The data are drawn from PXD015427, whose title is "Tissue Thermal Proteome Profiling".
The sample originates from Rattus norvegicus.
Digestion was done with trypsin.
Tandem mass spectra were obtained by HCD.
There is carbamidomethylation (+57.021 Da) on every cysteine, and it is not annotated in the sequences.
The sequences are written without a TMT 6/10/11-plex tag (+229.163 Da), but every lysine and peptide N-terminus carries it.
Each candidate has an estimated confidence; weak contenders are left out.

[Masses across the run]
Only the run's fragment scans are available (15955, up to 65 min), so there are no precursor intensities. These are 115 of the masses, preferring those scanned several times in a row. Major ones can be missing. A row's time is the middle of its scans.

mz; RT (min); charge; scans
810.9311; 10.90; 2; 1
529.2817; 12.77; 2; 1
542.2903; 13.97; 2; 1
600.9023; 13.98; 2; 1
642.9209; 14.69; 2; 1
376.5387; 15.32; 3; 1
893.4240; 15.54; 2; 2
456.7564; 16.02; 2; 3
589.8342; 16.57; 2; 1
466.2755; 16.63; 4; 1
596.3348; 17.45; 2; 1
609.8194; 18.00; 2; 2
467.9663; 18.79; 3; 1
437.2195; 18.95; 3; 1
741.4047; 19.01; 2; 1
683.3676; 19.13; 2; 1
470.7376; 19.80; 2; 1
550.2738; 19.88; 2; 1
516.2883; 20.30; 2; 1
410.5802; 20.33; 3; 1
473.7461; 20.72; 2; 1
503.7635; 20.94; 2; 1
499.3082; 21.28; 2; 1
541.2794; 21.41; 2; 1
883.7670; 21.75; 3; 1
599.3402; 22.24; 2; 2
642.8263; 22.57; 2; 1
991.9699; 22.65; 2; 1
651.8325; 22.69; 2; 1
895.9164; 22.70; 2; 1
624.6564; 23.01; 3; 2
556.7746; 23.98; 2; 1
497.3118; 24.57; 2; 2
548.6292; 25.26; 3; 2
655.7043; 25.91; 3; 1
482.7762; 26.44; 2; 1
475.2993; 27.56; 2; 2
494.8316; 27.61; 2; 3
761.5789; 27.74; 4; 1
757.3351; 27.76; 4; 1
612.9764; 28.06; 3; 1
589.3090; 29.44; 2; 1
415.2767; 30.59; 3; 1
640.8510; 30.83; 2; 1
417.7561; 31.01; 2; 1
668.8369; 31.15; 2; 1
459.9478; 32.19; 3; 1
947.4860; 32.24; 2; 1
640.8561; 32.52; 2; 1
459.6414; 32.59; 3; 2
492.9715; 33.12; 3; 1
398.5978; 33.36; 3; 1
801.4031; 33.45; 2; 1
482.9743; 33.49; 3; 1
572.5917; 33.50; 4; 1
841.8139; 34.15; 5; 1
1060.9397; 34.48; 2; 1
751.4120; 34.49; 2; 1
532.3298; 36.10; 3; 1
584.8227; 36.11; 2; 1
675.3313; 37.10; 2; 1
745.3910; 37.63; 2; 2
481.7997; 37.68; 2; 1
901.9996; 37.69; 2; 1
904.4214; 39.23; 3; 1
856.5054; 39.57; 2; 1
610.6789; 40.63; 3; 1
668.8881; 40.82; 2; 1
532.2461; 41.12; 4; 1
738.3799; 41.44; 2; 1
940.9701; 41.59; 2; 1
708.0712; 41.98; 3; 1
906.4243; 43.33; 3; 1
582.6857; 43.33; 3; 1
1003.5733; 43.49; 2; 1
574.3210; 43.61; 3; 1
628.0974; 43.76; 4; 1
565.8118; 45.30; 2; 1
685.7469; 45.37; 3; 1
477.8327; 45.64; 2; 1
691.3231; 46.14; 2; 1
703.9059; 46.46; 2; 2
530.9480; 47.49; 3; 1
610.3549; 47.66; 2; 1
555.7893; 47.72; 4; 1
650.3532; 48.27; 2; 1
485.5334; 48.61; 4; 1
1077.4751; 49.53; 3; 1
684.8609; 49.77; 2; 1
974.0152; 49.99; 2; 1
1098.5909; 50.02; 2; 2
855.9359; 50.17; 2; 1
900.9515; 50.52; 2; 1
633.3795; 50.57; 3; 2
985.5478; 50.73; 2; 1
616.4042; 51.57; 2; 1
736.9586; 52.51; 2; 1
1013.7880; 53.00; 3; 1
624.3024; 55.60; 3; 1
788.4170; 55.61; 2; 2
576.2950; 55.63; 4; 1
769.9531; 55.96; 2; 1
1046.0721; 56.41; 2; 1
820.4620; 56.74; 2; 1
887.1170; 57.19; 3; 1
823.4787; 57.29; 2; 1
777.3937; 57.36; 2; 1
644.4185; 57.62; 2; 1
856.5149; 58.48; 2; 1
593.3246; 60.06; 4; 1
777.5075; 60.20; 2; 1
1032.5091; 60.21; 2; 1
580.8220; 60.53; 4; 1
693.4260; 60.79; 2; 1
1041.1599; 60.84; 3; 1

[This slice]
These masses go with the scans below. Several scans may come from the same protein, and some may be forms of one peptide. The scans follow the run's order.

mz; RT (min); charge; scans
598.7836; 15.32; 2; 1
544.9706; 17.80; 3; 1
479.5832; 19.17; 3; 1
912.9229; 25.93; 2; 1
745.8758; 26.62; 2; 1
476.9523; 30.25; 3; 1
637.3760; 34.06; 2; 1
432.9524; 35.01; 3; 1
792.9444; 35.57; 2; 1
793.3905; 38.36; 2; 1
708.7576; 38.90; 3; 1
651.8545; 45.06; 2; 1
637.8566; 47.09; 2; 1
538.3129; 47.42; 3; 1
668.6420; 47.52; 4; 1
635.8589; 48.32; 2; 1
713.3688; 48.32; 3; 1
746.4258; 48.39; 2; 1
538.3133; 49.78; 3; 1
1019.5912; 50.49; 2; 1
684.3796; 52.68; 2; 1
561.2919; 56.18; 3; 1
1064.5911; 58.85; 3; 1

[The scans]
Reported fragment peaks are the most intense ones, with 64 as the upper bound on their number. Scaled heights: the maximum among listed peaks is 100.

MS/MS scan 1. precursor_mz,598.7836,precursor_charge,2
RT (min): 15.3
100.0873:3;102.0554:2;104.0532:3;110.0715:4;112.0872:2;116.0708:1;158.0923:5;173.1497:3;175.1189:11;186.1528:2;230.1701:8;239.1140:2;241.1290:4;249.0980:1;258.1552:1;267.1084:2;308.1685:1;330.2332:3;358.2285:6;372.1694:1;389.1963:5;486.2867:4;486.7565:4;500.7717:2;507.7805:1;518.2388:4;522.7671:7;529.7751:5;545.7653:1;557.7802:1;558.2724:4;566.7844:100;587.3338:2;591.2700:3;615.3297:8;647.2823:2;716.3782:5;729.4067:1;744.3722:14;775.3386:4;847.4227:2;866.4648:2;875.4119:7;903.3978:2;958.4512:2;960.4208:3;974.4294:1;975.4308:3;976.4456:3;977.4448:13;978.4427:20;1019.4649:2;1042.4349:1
Marked peaks: 175.1189 is y1, 358.2285 is b1, 486.2867 is b2, 615.3297 is b3, 744.3722 is b4, 875.4119 is b5, 158.0923 is y1-NH3, 258.1552 is y2-CH4SO, 389.1963 is y3-CH4SO, 518.2388 is y4-CH4SO, 647.2823 is y5-CH4SO, 775.3386 is y6-CH4SO, 958.4512 is b6-CH4SO, 330.2332 is a1, 587.3338 is a3, 716.3782 is a4, 847.4227 is a5, 566.7844 is prec-CH4SO++, 102.0554 is imm. E, 104.0532 is imm. M, 112.0872 is imm. R-NH3, 230.1701 is cleaved tag
Best candidate: QQEEMM[Oxidation]R
ID confidence: 95%
Source protein: Non-POU domain-containing octamer-binding protein (Nono, Q5FVM4)

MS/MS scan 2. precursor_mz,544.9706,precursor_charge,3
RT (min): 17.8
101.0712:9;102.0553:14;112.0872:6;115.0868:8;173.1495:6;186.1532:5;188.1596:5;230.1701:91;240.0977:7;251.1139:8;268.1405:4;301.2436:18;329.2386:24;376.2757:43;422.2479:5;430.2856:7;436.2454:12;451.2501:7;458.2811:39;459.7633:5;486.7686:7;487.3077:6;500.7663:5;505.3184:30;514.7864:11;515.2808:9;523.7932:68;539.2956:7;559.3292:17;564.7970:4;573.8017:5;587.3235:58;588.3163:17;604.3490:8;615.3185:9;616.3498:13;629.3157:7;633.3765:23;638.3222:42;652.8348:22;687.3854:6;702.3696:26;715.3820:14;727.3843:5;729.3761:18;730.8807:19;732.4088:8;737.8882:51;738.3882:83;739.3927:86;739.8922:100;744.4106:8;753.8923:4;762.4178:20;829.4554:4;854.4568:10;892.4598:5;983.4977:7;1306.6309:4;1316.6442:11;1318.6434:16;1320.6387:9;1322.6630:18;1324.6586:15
Marked peaks: 376.2757 is y1, 505.3184 is y2, 633.3765 is y3, 762.4178 is y4, 459.7633 is y5++, 523.7932 is y6++, 588.3163 is y7++, 652.8348 is y8++, 329.2386 is b1, 458.2811 is b2, 587.3235 is b3, 715.3820 is b4, 436.2454 is b5++, 500.7663 is b6++, 564.7970 is b7++, 629.3157 is b8++, 487.3077 is y2-H2O, 616.3498 is y3-NH3, 744.4106 is y4-H2O, 451.2501 is y5-NH3++, 514.7864 is y6-H2O++, 515.2808 is y6-NH3++, 854.4568 is b5-NH3, 983.4977 is b6-NH3, 301.2436 is a1, 430.2856 is a2, 559.3292 is a3, 687.3854 is a4, 539.2956 is prec-NH3+++, 101.0712 is imm. Q, 102.0553 is imm. E, 112.0872 is imm. R-NH3, 230.1701 is cleaved tag
Best candidate: VEEQREQEK
ID confidence: 99%
Source protein: Wiskott-Aldrich syndrome protein family member (Wasf2, Q5FWU0)

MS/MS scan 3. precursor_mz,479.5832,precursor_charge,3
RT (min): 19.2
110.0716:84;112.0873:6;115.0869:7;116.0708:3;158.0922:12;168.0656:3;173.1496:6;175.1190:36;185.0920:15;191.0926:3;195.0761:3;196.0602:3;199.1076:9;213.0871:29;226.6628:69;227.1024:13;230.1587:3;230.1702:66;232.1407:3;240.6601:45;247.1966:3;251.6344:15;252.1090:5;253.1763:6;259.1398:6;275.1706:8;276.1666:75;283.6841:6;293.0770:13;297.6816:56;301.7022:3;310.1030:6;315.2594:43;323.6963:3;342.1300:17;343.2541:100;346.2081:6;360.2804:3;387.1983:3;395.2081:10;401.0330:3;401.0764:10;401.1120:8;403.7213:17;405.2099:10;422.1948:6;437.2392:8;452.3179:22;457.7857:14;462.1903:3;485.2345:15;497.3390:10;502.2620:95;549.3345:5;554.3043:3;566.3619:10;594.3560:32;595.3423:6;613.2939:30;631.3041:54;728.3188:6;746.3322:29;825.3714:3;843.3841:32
Marked peaks: 175.1190 is y1, 276.1666 is y2, 405.2099 is y3, 502.2620 is y4, 251.6344 is y4++, 631.3041 is y5, 746.3322 is y6, 843.3841 is y7, 422.1948 is y7++, 343.2541 is b1, 240.6601 is b2++, 594.3560 is b3, 297.6816 is b3++, 346.2081 is b4++, 403.7213 is b5++, 158.0922 is y1-NH3, 259.1398 is y2-NH3, 387.1983 is y3-H2O, 485.2345 is y4-NH3, 613.2939 is y5-H2O, 728.3188 is y6-H2O, 825.3714 is y7-H2O, 395.2081 is b5-NH3++, 315.2594 is a1, 452.3179 is a2, 566.3619 is a3, 185.0920 is int(PD-CO), 199.1076 is int(EP-CO), 213.0871 is int(PD), 227.1024 is int(EP), 252.1090 is int(HN), 342.1300 is int(PDE), 110.0716 is imm. H, 112.0873 is imm. R-NH3, 230.1702 is cleaved tag
Best candidate: IHNPDEPETR
ID confidence: 99%
Source protein: C2 calcium-dependent domain containing 5 (C2cd5, A0ABK0LND7)

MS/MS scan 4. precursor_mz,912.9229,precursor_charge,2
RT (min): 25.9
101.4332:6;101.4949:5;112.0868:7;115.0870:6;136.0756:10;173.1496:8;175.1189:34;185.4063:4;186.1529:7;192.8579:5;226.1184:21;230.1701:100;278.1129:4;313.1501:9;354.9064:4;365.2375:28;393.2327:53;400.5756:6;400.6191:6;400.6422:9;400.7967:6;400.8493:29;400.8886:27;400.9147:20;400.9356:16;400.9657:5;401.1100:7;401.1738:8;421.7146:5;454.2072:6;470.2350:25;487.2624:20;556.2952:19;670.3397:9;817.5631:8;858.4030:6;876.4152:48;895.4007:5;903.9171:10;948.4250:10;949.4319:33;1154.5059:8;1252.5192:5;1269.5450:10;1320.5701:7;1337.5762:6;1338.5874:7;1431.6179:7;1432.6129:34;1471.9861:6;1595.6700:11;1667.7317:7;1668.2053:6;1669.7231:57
Marked peaks: 175.1189 is y1, 487.2624 is y4, 876.4152 is y8, 1154.5059 is y10, 1431.6179 is y12, 393.2327 is b1, 556.2952 is b2, 670.3397 is b3, 948.4250 is b5, 1337.5762 is b9, 470.2350 is y4-NH3, 858.4030 is y8-H2O, 365.2375 is a1, 903.9171 is prec-NH3++, 313.1501 is int(SQP), 112.0868 is imm. R-NH3, 136.0756 is imm. Y, 230.1701 is cleaved tag, 949.4319 is b5 isotope, 1338.5874 is b9 isotope, 1432.6129 is y12 isotope
Best candidate: YYNYDSSSQPQSR at M+1
ID confidence: 99%
Source protein: Non-lysosomal glucosylceramidase (Gba2, Q5M868)

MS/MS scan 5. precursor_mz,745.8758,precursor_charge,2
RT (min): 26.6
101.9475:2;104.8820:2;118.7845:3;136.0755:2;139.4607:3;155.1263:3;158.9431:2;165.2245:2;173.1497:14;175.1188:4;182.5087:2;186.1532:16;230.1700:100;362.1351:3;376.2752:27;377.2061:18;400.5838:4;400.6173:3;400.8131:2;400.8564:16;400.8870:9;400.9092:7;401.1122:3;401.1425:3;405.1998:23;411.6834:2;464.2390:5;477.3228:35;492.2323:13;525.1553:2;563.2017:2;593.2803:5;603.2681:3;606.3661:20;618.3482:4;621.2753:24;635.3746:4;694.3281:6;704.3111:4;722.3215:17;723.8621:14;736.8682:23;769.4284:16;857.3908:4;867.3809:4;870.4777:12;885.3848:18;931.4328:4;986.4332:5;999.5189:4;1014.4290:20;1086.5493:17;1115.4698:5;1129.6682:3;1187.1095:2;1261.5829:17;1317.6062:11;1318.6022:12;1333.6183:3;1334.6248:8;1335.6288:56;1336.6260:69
Marked peaks: 376.2752 is y1, 606.3661 is y3, 870.4777 is y5, 999.5189 is y6, 377.2061 is b1, 492.2323 is b2, 621.2753 is b3, 885.3848 is b5, 986.4332 is b6, 1115.4698 is b7, 603.2681 is b3-H2O, 867.3809 is b5-H2O, 464.2390 is a2, 593.2803 is a3, 857.3908 is a5, 736.8682 is prec-H2O++, 136.0755 is imm. Y, 230.1700 is cleaved tag
Best candidate: M[Oxidation]DEYTTEK
ID confidence: 55%
Other candidates: M[Oxidation]DYETTEK (confidence 15%); other (confidence 30%)

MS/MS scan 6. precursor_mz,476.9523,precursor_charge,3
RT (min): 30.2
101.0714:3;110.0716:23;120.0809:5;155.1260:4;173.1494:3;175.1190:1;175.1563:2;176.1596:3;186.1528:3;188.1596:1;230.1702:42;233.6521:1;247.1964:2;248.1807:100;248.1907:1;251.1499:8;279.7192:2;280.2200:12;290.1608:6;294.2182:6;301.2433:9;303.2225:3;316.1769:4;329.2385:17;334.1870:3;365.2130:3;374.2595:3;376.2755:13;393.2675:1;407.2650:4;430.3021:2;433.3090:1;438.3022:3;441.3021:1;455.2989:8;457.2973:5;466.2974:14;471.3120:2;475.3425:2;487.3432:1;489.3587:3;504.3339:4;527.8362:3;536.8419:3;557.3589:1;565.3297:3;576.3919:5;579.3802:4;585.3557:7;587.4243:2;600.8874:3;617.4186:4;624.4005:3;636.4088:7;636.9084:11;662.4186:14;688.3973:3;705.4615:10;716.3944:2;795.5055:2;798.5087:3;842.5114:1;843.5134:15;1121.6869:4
Marked peaks: 376.2755 is y1, 489.3587 is y2, 576.3919 is y3, 329.2385 is b1, 457.2973 is b2, 585.3557 is b3, 716.3944 is b4, 301.2433 is a1, 557.3589 is a3, 688.3973 is a4, 101.0714 is imm. Q, 110.0716 is imm. H, 230.1702 is cleaved tag
Best candidate: VQQMHSLK
ID confidence: 99%
Source protein: UBX domain-containing protein 4 (Ubxn4, Q5HZY0)

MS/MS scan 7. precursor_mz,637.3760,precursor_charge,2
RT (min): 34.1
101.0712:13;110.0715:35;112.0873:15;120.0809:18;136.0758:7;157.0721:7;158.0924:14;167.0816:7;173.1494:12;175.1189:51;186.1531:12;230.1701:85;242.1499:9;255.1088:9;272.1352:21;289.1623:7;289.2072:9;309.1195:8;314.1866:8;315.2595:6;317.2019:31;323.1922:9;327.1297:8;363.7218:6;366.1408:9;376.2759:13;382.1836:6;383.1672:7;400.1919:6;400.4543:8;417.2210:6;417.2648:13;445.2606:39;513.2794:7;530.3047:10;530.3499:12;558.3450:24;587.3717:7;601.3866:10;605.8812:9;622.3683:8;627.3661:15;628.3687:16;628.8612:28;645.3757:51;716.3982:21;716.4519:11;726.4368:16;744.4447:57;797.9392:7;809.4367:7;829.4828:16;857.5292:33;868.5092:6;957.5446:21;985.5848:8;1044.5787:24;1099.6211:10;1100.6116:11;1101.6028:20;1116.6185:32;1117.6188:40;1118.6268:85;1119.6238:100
Marked peaks: 175.1189 is y1, 289.1623 is y2, 417.2210 is y3, 530.3047 is y4, 716.3982 is y6, 829.4828 is y7, 957.5446 is y8, 317.2019 is b1, 445.2606 is b2, 558.3450 is b3, 645.3757 is b4, 744.4447 is b5, 857.5292 is b6, 985.5848 is b7, 1099.6211 is b8, 158.0924 is y1-NH3, 272.1352 is y2-NH3, 400.1919 is y3-NH3, 513.2794 is y4-NH3, 627.3661 is b4-H2O, 726.4368 is b5-H2O, 289.2072 is a1, 417.2648 is a2, 530.3499 is a3, 716.4519 is a5, 628.3687 is prec-H2O++, 628.8612 is prec-NH3++, 242.1499 is int(QI), 101.0712 is imm. Q, 112.0873 is imm. R-NH3, 230.1701 is cleaved tag
Best candidate: SQISVLQNR
ID confidence: 99%
Source protein: Alpha-mannosidase (Man2a2, A0A0G2JWG1)

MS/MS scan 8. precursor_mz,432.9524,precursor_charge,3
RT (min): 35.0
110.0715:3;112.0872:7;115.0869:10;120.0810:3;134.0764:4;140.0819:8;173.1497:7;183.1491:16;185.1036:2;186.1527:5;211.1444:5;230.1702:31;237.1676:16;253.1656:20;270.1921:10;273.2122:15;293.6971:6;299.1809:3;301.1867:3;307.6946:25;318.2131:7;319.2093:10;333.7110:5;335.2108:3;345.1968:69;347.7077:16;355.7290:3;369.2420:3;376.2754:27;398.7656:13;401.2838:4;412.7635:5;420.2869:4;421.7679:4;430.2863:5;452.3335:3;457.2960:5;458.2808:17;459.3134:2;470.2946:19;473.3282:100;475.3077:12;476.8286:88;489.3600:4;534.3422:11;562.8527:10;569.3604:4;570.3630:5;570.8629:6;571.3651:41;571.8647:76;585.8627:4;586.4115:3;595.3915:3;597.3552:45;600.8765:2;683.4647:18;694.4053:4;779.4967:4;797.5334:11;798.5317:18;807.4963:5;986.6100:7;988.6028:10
Marked peaks: 376.2754 is y1, 473.3282 is y2, 237.1676 is y2++, 586.4115 is y3, 683.4647 is y4, 420.2869 is y5++, 476.8286 is y6++, 345.1968 is b1, 458.2808 is b2, 307.6946 is b3++, 412.7635 is b5++, 597.3552 is b3-NH3, 299.1809 is b3-NH3++, 694.4053 is b4-NH3, 347.7077 is b4-NH3++, 807.4963 is b5-NH3, 430.2863 is a2, 183.1491 is int(PL-CO), 211.1444 is int(PL), 270.1921 is int(LR), 112.0872 is imm. R-NH3, 230.1702 is cleaved tag
Best candidate: DLRPLPK
ID confidence: 99%
Source protein: Interferon-induced protein with tetratricopeptide repeats 2 (Ifit2, F7EKC1)

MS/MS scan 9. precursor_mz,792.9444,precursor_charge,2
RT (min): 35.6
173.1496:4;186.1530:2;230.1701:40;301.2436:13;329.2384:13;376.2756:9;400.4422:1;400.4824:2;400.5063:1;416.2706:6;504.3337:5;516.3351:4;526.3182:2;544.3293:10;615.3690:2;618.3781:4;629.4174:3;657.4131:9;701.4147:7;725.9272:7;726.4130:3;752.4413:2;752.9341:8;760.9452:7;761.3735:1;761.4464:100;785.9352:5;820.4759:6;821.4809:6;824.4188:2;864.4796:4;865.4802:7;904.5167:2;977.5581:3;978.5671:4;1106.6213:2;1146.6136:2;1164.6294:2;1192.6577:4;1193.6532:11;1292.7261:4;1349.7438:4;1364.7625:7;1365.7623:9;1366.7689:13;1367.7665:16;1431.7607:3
Marked peaks: 376.2756 is y1, 504.3337 is y2, 618.3781 is y3, 329.2384 is b1, 416.2706 is b2, 544.3293 is b3, 657.4131 is b4, 820.4759 is b5, 701.4147 is y4-CH4SO, 864.4796 is y5-CH4SO, 977.5581 is y6-CH4SO, 1192.6577 is y8-CH4SO, 526.3182 is b3-H2O, 301.2436 is a1, 516.3351 is a3, 629.4174 is a4, 760.9452 is prec-CH4SO++, 230.1701 is cleaved tag, 821.4809 is b5 isotope
Best candidate: VSQLYM[Oxidation]NQK
ID confidence: 99%
Source protein: Glycogen phosphorylase, liver form (Pygl, P09811)

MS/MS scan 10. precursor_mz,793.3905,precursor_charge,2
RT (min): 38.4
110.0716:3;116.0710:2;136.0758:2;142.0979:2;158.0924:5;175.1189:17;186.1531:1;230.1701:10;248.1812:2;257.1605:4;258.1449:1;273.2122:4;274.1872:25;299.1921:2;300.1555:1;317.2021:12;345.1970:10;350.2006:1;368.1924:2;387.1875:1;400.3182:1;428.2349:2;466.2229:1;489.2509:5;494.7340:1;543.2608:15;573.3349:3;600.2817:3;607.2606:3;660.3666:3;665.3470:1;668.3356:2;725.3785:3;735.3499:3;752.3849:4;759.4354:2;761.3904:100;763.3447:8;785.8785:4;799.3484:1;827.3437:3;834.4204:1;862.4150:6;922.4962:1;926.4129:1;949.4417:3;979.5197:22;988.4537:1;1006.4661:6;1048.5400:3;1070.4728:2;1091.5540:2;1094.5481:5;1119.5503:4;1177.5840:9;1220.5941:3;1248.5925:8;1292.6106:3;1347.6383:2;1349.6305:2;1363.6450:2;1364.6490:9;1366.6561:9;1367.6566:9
Marked peaks: 175.1189 is y1, 274.1872 is y2, 573.3349 is y5, 660.3666 is y6, 759.4354 is y7, 922.4962 is y8, 979.5197 is y9, 1094.5481 is y10, 345.1970 is b1, 607.2606 is b3, 827.3437 is b5, 926.4129 is b6, 1070.4728 is b8, 158.0924 is y1-NH3, 257.1605 is y2-NH3, 1177.5840 is y11-CH4SO, 428.2349 is b2-CH4SO, 543.2608 is b3-CH4SO, 600.2817 is b4-CH4SO, 763.3447 is b5-CH4SO, 862.4150 is b6-CH4SO, 949.4417 is b7-CH4SO, 1006.4661 is b8-CH4SO, 1119.5503 is b9-CH4SO, 1248.5925 is b10-CH4SO, 317.2021 is a1, 799.3484 is a5, 761.3904 is prec-CH4SO++, 258.1449 is int(SGL), 300.1555 is int(GLE), 387.1875 is int(SGLE), 136.0758 is imm. Y, 230.1701 is cleaved tag
Best candidate: DM[Oxidation]DGYVSGLEVR
ID confidence: 99%
Source protein: Epidermal growth factor receptor pathway substrate 15 (Eps15, A0A8I5YC99)

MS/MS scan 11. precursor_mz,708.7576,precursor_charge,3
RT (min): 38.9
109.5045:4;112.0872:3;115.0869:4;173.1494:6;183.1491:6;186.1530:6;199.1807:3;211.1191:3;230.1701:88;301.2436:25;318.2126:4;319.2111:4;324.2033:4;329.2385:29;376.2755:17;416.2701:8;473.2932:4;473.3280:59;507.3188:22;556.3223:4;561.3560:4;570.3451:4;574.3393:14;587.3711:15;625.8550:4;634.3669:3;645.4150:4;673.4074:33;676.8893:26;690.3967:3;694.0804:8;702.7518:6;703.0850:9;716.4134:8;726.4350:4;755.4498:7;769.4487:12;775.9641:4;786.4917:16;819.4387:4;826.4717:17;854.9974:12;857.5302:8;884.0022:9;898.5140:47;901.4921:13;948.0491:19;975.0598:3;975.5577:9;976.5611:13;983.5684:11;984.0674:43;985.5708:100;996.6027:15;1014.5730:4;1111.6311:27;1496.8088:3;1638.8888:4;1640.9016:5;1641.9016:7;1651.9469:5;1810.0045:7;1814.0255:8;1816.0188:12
Marked peaks: 376.2755 is y1, 473.3280 is y2, 587.3711 is y3, 716.4134 is y4, 901.4921 is y6, 1014.5730 is y7, 1111.6311 is y8, 556.3223 is y8++, 634.3669 is y9++, 726.4350 is y11++, 775.9641 is y12++, 854.9974 is y14++, 898.5140 is y15++, 329.2385 is b1, 416.2701 is b2, 473.2932 is b3, 574.3393 is b4, 673.4074 is b5, 786.4917 is b6, 857.5302 is b7, 507.3188 is b8++, 769.4487 is b13++, 826.4717 is b14++, 570.3451 is y3-NH3, 625.8550 is y9-NH3++, 996.6027 is b8-NH3, 301.2436 is a1, 645.4150 is a5, 702.7518 is prec-H2O+++, 703.0850 is prec-NH3+++, 112.0872 is imm. R-NH3, 230.1701 is cleaved tag
Best candidate: VSGTVIARPLGQENPK
ID confidence: 99%
Source protein: Aspartate--tRNA ligase, mitochondrial (Dars2, Q3KRD0)

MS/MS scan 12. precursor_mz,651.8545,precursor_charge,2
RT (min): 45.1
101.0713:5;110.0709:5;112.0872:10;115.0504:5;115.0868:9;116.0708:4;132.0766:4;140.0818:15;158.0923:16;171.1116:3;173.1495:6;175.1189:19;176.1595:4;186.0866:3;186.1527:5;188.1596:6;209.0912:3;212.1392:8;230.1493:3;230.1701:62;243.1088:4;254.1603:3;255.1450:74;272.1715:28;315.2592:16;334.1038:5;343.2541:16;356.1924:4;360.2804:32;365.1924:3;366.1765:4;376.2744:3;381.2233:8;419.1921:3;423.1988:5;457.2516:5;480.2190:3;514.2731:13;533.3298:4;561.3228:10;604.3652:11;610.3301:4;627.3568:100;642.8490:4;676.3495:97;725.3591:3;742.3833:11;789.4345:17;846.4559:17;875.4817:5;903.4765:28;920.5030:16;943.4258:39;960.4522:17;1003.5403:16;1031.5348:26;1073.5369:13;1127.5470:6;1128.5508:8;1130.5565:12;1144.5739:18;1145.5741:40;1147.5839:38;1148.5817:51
Marked peaks: 175.1189 is y1, 272.1715 is y2, 457.2516 is y4, 514.2731 is y5, 627.3568 is y6, 742.3833 is y7, 960.4522 is y8, 343.2541 is b1, 561.3228 is b2, 676.3495 is b3, 789.4345 is b4, 846.4559 is b5, 903.4765 is b6, 1031.5348 is b7, 158.0923 is y1-NH3, 254.1603 is y2-H2O, 255.1450 is y2-NH3, 610.3301 is y6-NH3, 725.3591 is y7-NH3, 943.4258 is y8-NH3, 315.2592 is a1, 533.3298 is a2, 875.4817 is a6, 1003.5403 is a7, 642.8490 is prec-H2O++, 115.0504 is int(GG), 171.1116 is int(IG), 186.0866 is int(GQ), 243.1088 is int(GGQ), 334.1038 is int(W[Dioxidation]D), 356.1924 is int(IGGQ), 101.0713 is imm. Q, 112.0872 is imm. R-NH3, 230.1701 is cleaved tag
Best candidate: IW[Dioxidation]DIGGQPR
ID confidence: 45%
Other candidates: LW[Dioxidation]DIGGQPR (confidence 45%)
Source protein: ADP-ribosylation factor-like protein 8B (Arl8b, Q66HA6)

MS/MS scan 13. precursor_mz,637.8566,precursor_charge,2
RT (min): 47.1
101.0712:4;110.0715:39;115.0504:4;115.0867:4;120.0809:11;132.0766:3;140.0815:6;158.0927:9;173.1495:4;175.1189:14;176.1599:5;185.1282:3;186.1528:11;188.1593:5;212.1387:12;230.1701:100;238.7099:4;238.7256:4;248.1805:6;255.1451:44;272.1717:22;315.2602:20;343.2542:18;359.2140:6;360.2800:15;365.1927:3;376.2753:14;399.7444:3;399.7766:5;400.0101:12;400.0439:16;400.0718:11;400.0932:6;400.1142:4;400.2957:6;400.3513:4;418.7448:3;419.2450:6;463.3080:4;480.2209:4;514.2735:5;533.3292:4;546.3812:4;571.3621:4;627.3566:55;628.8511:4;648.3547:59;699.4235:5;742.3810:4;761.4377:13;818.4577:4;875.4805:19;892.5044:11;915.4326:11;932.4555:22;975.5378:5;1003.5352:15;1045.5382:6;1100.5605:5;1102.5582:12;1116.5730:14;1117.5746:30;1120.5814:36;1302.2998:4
Marked peaks: 175.1189 is y1, 272.1717 is y2, 514.2735 is y5, 627.3566 is y6, 742.3810 is y7, 932.4555 is y8, 343.2542 is b1, 533.3292 is b2, 648.3547 is b3, 761.4377 is b4, 818.4577 is b5, 875.4805 is b6, 1003.5352 is b7, 158.0927 is y1-NH3, 255.1451 is y2-NH3, 915.4326 is y8-NH3, 315.2602 is a1, 628.8511 is prec-H2O++, 115.0504 is int(GG), 101.0712 is imm. Q, 230.1701 is cleaved tag
Best candidate: IW[Trp->Kynurenin]DIGGQPR
ID confidence: 45%
Other candidates: LW[Trp->Kynurenin]DIGGQPR (confidence 45%)
Source protein: ADP-ribosylation factor-like protein 8B (Arl8b, Q66HA6)

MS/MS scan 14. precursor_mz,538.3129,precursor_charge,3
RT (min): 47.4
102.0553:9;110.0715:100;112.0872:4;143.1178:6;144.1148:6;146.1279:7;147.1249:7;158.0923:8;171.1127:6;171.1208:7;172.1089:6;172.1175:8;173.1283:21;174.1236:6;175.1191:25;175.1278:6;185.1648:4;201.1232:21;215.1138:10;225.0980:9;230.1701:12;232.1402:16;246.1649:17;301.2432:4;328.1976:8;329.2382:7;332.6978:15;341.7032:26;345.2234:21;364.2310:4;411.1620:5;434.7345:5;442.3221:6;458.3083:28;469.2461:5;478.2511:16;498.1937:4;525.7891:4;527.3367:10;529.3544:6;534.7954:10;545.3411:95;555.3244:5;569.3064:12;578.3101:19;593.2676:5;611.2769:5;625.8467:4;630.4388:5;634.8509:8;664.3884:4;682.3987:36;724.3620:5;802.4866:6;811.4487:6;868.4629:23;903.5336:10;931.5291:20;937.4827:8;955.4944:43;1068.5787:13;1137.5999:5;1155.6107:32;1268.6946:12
Marked peaks: nothing assigned
Best candidate: unknown

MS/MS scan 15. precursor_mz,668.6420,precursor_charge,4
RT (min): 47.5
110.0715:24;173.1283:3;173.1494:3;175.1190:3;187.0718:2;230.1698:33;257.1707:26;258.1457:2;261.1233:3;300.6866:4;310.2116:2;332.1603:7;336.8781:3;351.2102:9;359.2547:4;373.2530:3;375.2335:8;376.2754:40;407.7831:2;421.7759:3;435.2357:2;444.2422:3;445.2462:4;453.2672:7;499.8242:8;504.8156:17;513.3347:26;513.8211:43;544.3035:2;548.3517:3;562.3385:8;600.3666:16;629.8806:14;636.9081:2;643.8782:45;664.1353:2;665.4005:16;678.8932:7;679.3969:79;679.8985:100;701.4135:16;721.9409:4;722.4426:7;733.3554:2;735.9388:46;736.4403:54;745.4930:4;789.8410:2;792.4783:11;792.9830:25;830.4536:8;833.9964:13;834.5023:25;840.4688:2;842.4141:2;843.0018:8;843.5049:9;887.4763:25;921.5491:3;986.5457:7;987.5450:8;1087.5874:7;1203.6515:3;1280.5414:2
Marked peaks: 376.2754 is y1, 513.3347 is y2, 257.1707 is y2++, 600.3666 is y3, 300.6866 is y3++, 701.4135 is y4, 351.2102 is y4++, 830.4536 is y5, 887.4763 is y6, 444.2422 is y6++, 986.5457 is y7, 1087.5874 is y8, 544.3035 is y8++, 745.4930 is b3, 373.2530 is b3++, 421.7759 is b4++, 513.8211 is b6++, 643.8782 is b8++, 679.3969 is b9++, 735.9388 is b10++, 792.4783 is b11++, 843.0018 is b12++, 435.2357 is y6-H2O++, 504.8156 is b6-H2O++, 833.9964 is b12-H2O++, 664.1353 is prec-NH3++++, 187.0718 is int(GE), 258.1457 is int(TVG), 261.1233 is int(PY), 332.1603 is int(PYA), 445.2462 is int(PYAI), 110.0715 is imm. H, 230.1698 is cleaved tag, 679.8985 is b9++ isotope, 736.4403 is b10++ isotope, 792.9830 is b11++ isotope, 834.5023 is b12-H2O++ isotope, 843.5049 is b12++ isotope, 987.5450 is y7 isotope
Best candidate: GTKPPSPYAILTVGETSHK at M+1
ID confidence: 99%
Source protein: Extended synaptotagmin-1 (Esyt1, Q9Z1X1)

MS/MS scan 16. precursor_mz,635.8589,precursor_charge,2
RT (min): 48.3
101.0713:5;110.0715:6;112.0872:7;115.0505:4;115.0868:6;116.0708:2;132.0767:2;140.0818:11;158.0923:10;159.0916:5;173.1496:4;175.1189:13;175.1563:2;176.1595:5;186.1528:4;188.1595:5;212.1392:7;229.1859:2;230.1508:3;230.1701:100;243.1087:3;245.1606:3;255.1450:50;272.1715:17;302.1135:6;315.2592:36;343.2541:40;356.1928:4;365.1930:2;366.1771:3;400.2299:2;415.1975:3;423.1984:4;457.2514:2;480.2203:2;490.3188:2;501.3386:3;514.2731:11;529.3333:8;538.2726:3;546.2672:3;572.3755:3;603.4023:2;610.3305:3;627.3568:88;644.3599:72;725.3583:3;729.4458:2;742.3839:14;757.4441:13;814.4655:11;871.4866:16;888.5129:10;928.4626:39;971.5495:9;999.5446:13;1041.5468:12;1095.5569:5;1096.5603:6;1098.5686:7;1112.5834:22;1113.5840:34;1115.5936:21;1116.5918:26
Marked peaks: 175.1189 is y1, 272.1715 is y2, 400.2299 is y3, 457.2514 is y4, 514.2731 is y5, 627.3568 is y6, 742.3839 is y7, 928.4626 is y8, 343.2541 is b1, 529.3333 is b2, 644.3599 is b3, 757.4441 is b4, 814.4655 is b5, 871.4866 is b6, 999.5446 is b7, 158.0923 is y1-NH3, 255.1450 is y2-NH3, 610.3305 is y6-NH3, 725.3583 is y7-NH3, 315.2592 is a1, 501.3386 is a2, 729.4458 is a4, 971.5495 is a7, 115.0505 is int(GG), 243.1087 is int(GGQ), 302.1135 is int(WD), 356.1928 is int(IGGQ), 415.1975 is int(WDI), 101.0713 is imm. Q, 112.0872 is imm. R-NH3, 159.0916 is imm. W, 230.1701 is cleaved tag
Best candidate: IWDIGGQPR
ID confidence: 50%
Other candidates: LWDIGGQPR (confidence 50%)
Source protein: ADP-ribosylation factor-like protein 8B (Arl8b, Q66HA6)

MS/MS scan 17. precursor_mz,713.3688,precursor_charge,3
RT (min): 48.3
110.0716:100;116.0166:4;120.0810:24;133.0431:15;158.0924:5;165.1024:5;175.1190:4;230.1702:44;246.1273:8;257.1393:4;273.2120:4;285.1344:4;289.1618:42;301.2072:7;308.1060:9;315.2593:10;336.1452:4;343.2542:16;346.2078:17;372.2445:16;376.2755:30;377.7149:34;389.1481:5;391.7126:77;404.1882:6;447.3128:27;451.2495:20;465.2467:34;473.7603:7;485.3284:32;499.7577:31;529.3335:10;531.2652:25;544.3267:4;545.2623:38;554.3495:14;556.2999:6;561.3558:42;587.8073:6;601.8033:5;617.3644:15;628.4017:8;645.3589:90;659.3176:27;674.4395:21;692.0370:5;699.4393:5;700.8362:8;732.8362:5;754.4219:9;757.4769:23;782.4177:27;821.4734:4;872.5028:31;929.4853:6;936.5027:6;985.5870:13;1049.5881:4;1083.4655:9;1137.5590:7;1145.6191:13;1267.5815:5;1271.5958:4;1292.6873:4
Marked peaks: 376.2755 is y1, 447.3128 is y2, 561.3558 is y3, 674.4395 is y4, 821.4734 is y5, 936.5027 is y6, 1049.5881 is y7, 301.2072 is b1, 372.2445 is b2, 485.3284 is b3, 645.3589 is b4, 782.4177 is b5, 391.7126 is b5++, 929.4853 is b6, 465.2467 is b6++, 545.2623 is b7++, 601.8033 is b8++, 659.3176 is b9++, 732.8362 is b10++, 544.3267 is y3-NH3, 757.4769 is y5-CH4SO, 872.5028 is y6-CH4SO, 985.5870 is y7-CH4SO, 1145.6191 is y8-CH4SO, 1292.6873 is y9-CH4SO, 273.2120 is a1, 617.3644 is a4, 754.4219 is a5, 692.0370 is prec-CH4SO+++, 257.1393 is int(HF-CO), 285.1344 is int(HF), 308.1060 is int(FC), 389.1481 is int(CID), 110.0716 is imm. H, 120.0810 is imm. F, 133.0431 is imm. C(cam), 230.1702 is cleaved tag
Best candidate: AALCHFCIDM[Oxidation]LNAK
ID confidence: 99%
Source protein: Alpha-soluble NSF attachment protein (Napa, P54921)

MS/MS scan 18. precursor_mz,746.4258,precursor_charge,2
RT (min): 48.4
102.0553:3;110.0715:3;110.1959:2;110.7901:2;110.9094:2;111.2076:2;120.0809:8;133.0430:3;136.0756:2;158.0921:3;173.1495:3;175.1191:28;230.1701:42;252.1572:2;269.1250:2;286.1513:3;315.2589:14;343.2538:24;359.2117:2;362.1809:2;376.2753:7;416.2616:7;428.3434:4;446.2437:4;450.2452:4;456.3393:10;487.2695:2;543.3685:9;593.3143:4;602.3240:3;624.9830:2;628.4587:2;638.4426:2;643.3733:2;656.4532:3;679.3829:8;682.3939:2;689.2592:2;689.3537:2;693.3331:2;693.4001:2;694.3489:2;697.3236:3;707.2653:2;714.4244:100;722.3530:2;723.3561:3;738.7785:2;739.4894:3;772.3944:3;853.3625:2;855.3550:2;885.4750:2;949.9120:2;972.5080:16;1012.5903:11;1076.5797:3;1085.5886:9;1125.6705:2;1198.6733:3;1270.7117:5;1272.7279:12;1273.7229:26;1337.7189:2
Marked peaks: 175.1191 is y1, 416.2616 is y3, 602.3240 is y5, 689.3537 is y6, 343.2538 is b1, 456.3393 is b2, 543.3685 is b3, 656.4532 is b4, 1076.5797 is b8, 158.0921 is y1-NH3, 286.1513 is y2-NH3, 772.3944 is y7-CH4SO, 885.4750 is y8-CH4SO, 972.5080 is y9-CH4SO, 1085.5886 is y10-CH4SO, 638.4426 is b4-H2O, 739.4894 is b5-CH4SO, 1012.5903 is b8-CH4SO, 1125.6705 is b9-CH4SO, 315.2589 is a1, 428.3434 is a2, 628.4587 is a4, 714.4244 is prec-CH4SO++, 102.0553 is imm. E, 230.1701 is cleaved tag
Best candidate: LISLM[Oxidation]SGELQR
ID confidence: 99%
Source protein: C2 calcium-dependent domain containing 5 (C2cd5, A0ABK0LND7)

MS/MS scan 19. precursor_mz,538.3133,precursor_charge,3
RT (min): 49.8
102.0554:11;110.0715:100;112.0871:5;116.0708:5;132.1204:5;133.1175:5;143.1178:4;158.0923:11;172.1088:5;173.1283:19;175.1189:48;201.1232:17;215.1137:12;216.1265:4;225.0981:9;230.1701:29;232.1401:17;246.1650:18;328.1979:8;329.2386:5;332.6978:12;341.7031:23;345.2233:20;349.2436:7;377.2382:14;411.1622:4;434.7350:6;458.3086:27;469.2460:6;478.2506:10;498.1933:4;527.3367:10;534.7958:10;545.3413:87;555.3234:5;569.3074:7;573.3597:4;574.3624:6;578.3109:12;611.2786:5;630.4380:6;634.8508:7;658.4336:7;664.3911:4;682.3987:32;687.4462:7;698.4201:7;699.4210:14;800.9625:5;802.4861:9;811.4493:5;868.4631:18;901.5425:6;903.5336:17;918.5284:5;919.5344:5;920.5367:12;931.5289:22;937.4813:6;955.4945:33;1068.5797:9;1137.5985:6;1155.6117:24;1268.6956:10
Marked peaks: nothing assigned
Best candidate: unidentified

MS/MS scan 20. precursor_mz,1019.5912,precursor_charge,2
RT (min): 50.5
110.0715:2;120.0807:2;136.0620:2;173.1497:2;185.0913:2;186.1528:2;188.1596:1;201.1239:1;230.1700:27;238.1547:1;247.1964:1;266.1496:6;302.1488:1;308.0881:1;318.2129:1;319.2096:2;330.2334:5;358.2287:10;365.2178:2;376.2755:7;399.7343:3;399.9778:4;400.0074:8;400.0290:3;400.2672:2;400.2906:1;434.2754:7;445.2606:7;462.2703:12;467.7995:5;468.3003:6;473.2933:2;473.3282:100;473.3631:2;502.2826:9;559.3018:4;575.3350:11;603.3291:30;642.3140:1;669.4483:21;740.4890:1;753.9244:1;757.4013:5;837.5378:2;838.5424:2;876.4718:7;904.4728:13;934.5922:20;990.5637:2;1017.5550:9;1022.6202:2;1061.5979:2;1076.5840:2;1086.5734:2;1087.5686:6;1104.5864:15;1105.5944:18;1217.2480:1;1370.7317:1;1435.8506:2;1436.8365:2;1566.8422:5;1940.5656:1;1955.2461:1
Marked peaks: 376.2755 is y1, 473.3282 is y2, 669.4483 is y4, 740.4890 is y5, 837.5378 is y6, 934.5922 is y7, 1435.8506 is y12, 358.2287 is b1, 445.2606 is b2, 502.2826 is b3, 603.3291 is b4, 757.4013 is b6, 904.4728 is b7, 1017.5550 is b8, 1104.5864 is b9, 1086.5734 is b9-H2O, 1087.5686 is b9-NH3, 330.2334 is a1, 575.3350 is a4, 876.4718 is a7, 185.0913 is int(SP), 201.1239 is int(LS), 266.1496 is int(PPA), 302.1488 is int(PGF), 365.2178 is int(PAPV), 462.2703 is int(PPAPV), 120.0807 is imm. F, 230.1700 is cleaved tag, 838.5424 is y6 isotope, 1105.5944 is b9 isotope
Best candidate: QSGTPGFLSPPAPVPK
ID confidence: 99%
Source protein: Serine/threonine-protein kinase WNK1 (Wnk1, Q9JIH7)

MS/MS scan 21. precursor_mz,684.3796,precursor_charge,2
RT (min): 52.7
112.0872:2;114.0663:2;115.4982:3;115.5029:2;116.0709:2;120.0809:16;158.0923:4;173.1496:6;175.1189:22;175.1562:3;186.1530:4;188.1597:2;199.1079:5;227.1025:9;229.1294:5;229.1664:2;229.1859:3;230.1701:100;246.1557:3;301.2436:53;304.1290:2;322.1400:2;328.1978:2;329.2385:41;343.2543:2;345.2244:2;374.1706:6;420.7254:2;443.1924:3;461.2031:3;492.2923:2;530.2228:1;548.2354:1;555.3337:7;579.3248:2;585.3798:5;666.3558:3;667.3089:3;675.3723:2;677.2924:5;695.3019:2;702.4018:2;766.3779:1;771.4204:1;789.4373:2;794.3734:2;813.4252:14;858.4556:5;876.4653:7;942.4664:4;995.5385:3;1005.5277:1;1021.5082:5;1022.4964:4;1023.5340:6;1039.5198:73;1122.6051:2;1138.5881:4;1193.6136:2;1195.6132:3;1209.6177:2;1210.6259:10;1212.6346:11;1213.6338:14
Marked peaks: 175.1189 is y1, 246.1557 is y2, 345.2244 is y3, 492.2923 is y4, 579.3248 is y5, 666.3558 is y6, 813.4252 is y7, 942.4664 is y8, 1039.5198 is y9, 329.2385 is b1, 555.3337 is b3, 702.4018 is b4, 789.4373 is b5, 876.4653 is b6, 1023.5340 is b7, 1122.6051 is b8, 158.0923 is y1-NH3, 229.1294 is y2-NH3, 328.1978 is y3-NH3, 1021.5082 is y9-H2O, 1022.4964 is y9-NH3, 771.4204 is b5-H2O, 858.4556 is b6-H2O, 1005.5277 is b7-H2O, 301.2436 is a1, 995.5385 is a7, 675.3723 is prec-H2O++, 199.1079 is int(PE-CO), 227.1025 is int(PE), 304.1290 is int(FSS-H2O), 322.1400 is int(FSS), 374.1706 is int(PEF), 461.2031 is int(PEFS), 548.2354 is int(PEFSS), 695.3019 is int(PEFSSF), 112.0872 is imm. R-NH3, 120.0809 is imm. F, 230.1701 is cleaved tag
Best candidate: VPEFSSFVAR
ID confidence: 99%
Source protein: Aspartate--tRNA ligase, mitochondrial (Dars2, Q3KRD0)

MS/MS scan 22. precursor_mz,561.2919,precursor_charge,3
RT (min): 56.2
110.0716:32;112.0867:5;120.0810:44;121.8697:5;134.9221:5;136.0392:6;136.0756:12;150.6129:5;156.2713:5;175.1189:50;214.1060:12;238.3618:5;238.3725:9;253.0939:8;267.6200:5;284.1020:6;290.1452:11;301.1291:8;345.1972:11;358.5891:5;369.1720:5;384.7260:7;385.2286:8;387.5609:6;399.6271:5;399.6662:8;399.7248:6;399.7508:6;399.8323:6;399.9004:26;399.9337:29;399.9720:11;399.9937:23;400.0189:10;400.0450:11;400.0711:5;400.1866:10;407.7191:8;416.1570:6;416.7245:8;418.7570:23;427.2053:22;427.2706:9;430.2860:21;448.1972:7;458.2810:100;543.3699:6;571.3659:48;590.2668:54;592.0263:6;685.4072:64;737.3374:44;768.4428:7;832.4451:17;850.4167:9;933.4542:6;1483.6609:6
Marked peaks: 175.1189 is y1, 290.1452 is y2, 427.2053 is y3, 214.1060 is y3++, 590.2668 is y4, 737.3374 is y5, 369.1720 is y5++, 850.4167 is y6, 345.1972 is b1, 458.2810 is b2, 571.3659 is b3, 685.4072 is b4, 832.4451 is b5, 933.4542 is y7-CH4SO, 768.4428 is b5-CH4SO, 430.2860 is a2, 543.3699 is a3, 253.0939 is int(HD), 301.1291 is int(YH), 416.1570 is int(YHD), 448.1972 is int(FYH), 110.0716 is imm. H, 112.0867 is imm. R-NH3, 120.0810 is imm. F, 136.0756 is imm. Y
Best candidate: DIINM[Oxidation]LFYHDR
ID confidence: 99%
Source protein: Glycogen phosphorylase, liver form (Pygl, P09811)

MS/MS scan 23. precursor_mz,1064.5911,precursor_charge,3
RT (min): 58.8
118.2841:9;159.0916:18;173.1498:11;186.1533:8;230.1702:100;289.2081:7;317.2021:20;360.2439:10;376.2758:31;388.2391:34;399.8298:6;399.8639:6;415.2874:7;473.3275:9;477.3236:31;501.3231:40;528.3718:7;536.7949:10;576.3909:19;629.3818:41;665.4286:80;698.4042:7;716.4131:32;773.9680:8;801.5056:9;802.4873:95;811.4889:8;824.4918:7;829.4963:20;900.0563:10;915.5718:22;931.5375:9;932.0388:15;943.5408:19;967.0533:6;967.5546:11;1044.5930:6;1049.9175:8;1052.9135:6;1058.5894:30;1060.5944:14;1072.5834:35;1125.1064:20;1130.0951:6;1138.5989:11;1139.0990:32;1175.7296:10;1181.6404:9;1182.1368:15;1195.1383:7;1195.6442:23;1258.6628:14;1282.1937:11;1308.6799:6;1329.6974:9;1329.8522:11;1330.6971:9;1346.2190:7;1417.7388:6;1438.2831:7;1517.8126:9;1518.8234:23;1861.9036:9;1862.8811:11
Marked peaks: 376.2758 is y1, 477.3236 is y2, 576.3909 is y3, 802.4873 is y5, 915.5718 is y6, 1329.8522 is y8, 665.4286 is y8++, 931.5375 is y13++, 967.0533 is y14++, 1181.6404 is y17++, 317.2021 is b1, 388.2391 is b2, 501.3231 is b3, 629.3818 is b4, 716.4131 is b5, 829.4963 is b6, 943.5408 is b7, 1072.5834 is b8, 1258.6628 is b9, 1329.6974 is b10, 1861.9036 is b15, 1138.5989 is b17++, 1195.1383 is b18++, 698.4042 is b5-H2O, 811.4889 is b6-H2O, 1130.0951 is b17-NH3++, 289.2081 is a1, 360.2439 is a2, 473.3275 is a3, 801.5056 is a6, 1044.5930 is a8, 1058.5894 is prec-NH3+++, 415.2874 is int(GK), 528.3718 is int(GKL), 159.0916 is imm. W, 230.1702 is cleaved tag, 932.0388 is y13++ isotope, 967.5546 is y14++ isotope, 1139.0990 is b17++ isotope, 1182.1368 is y17++ isotope, 1195.6442 is b18++ isotope, 1330.6971 is b10 isotope
Best candidate: SALQSINEWASQTTDGKLPEVTK at M+1
ID confidence: 75%
Other candidates: SALQSINEWASQ[Deamidated]TTDGKLPEVTK (confidence 10%); other (confidence 15%)
Source protein: Serpin H1 (Serpinh1, P29457)

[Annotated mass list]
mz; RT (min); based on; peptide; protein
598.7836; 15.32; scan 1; QQEEMM[Oxidation]R; Nono
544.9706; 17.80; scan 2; VEEQREQEK; Wasf2
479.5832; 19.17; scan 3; IHNPDEPETR; C2cd5
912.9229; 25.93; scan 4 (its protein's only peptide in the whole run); YYNYDSSSQPQSR at M+1; Gba2 (rests on one peptide)
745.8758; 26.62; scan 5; M[Oxidation]DEYTTEK (uncertain); -
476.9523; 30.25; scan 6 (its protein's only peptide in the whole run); VQQMHSLK; Ubxn4 (rests on one peptide)
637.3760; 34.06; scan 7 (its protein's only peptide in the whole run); SQISVLQNR; Man2a2 (rests on one peptide)
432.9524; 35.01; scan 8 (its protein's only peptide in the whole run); DLRPLPK; Ifit2 (rests on one peptide)
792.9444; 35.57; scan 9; VSQLYM[Oxidation]NQK; Pygl
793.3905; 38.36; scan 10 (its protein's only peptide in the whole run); DM[Oxidation]DGYVSGLEVR; Eps15 (rests on one peptide)
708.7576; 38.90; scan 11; VSGTVIARPLGQENPK; Dars2
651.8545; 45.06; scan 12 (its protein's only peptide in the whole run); IW[Dioxidation]DIGGQPR (I or L uncertain); Arl8b (rests on one peptide)
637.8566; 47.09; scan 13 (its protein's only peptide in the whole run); IW[Trp->Kynurenin]DIGGQPR (I or L uncertain); Arl8b (rests on one peptide)
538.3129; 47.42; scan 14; no label; -
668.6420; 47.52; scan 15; GTKPPSPYAILTVGETSHK at M+1; Esyt1
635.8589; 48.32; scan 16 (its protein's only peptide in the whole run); IWDIGGQPR (I or L uncertain); Arl8b (rests on one peptide)
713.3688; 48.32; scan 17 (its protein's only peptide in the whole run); AALCHFCIDM[Oxidation]LNAK; Napa (rests on one peptide)
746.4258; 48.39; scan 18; LISLM[Oxidation]SGELQR; C2cd5
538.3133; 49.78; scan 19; no label; -
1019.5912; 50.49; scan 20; QSGTPGFLSPPAPVPK; Wnk1
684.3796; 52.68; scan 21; VPEFSSFVAR; Dars2
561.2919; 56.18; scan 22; DIINM[Oxidation]LFYHDR; Pygl
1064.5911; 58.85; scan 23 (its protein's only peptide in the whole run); SALQSINEWASQTTDGKLPEVTK at M+1 (uncertain); Serpinh1 (rests on one peptide)

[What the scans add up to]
- Scans 3 and 18: 2 peptides of C2 calcium-dependent domain containing 5 (C2cd5, A0ABK0LND7). These scans cover residues 195-205 and 441-450 of its 1111 residues.
- Scans 9 and 22: 2 peptides of Glycogen phosphorylase, liver form (Pygl, P09811). These scans cover residues 761-771 and 788-796 of its 850 residues.
- Scans 11 and 21: 2 peptides of Aspartate--tRNA ligase, mitochondrial (Dars2, Q3KRD0). These scans cover residues 40-49 and 117-132 of its 652 residues.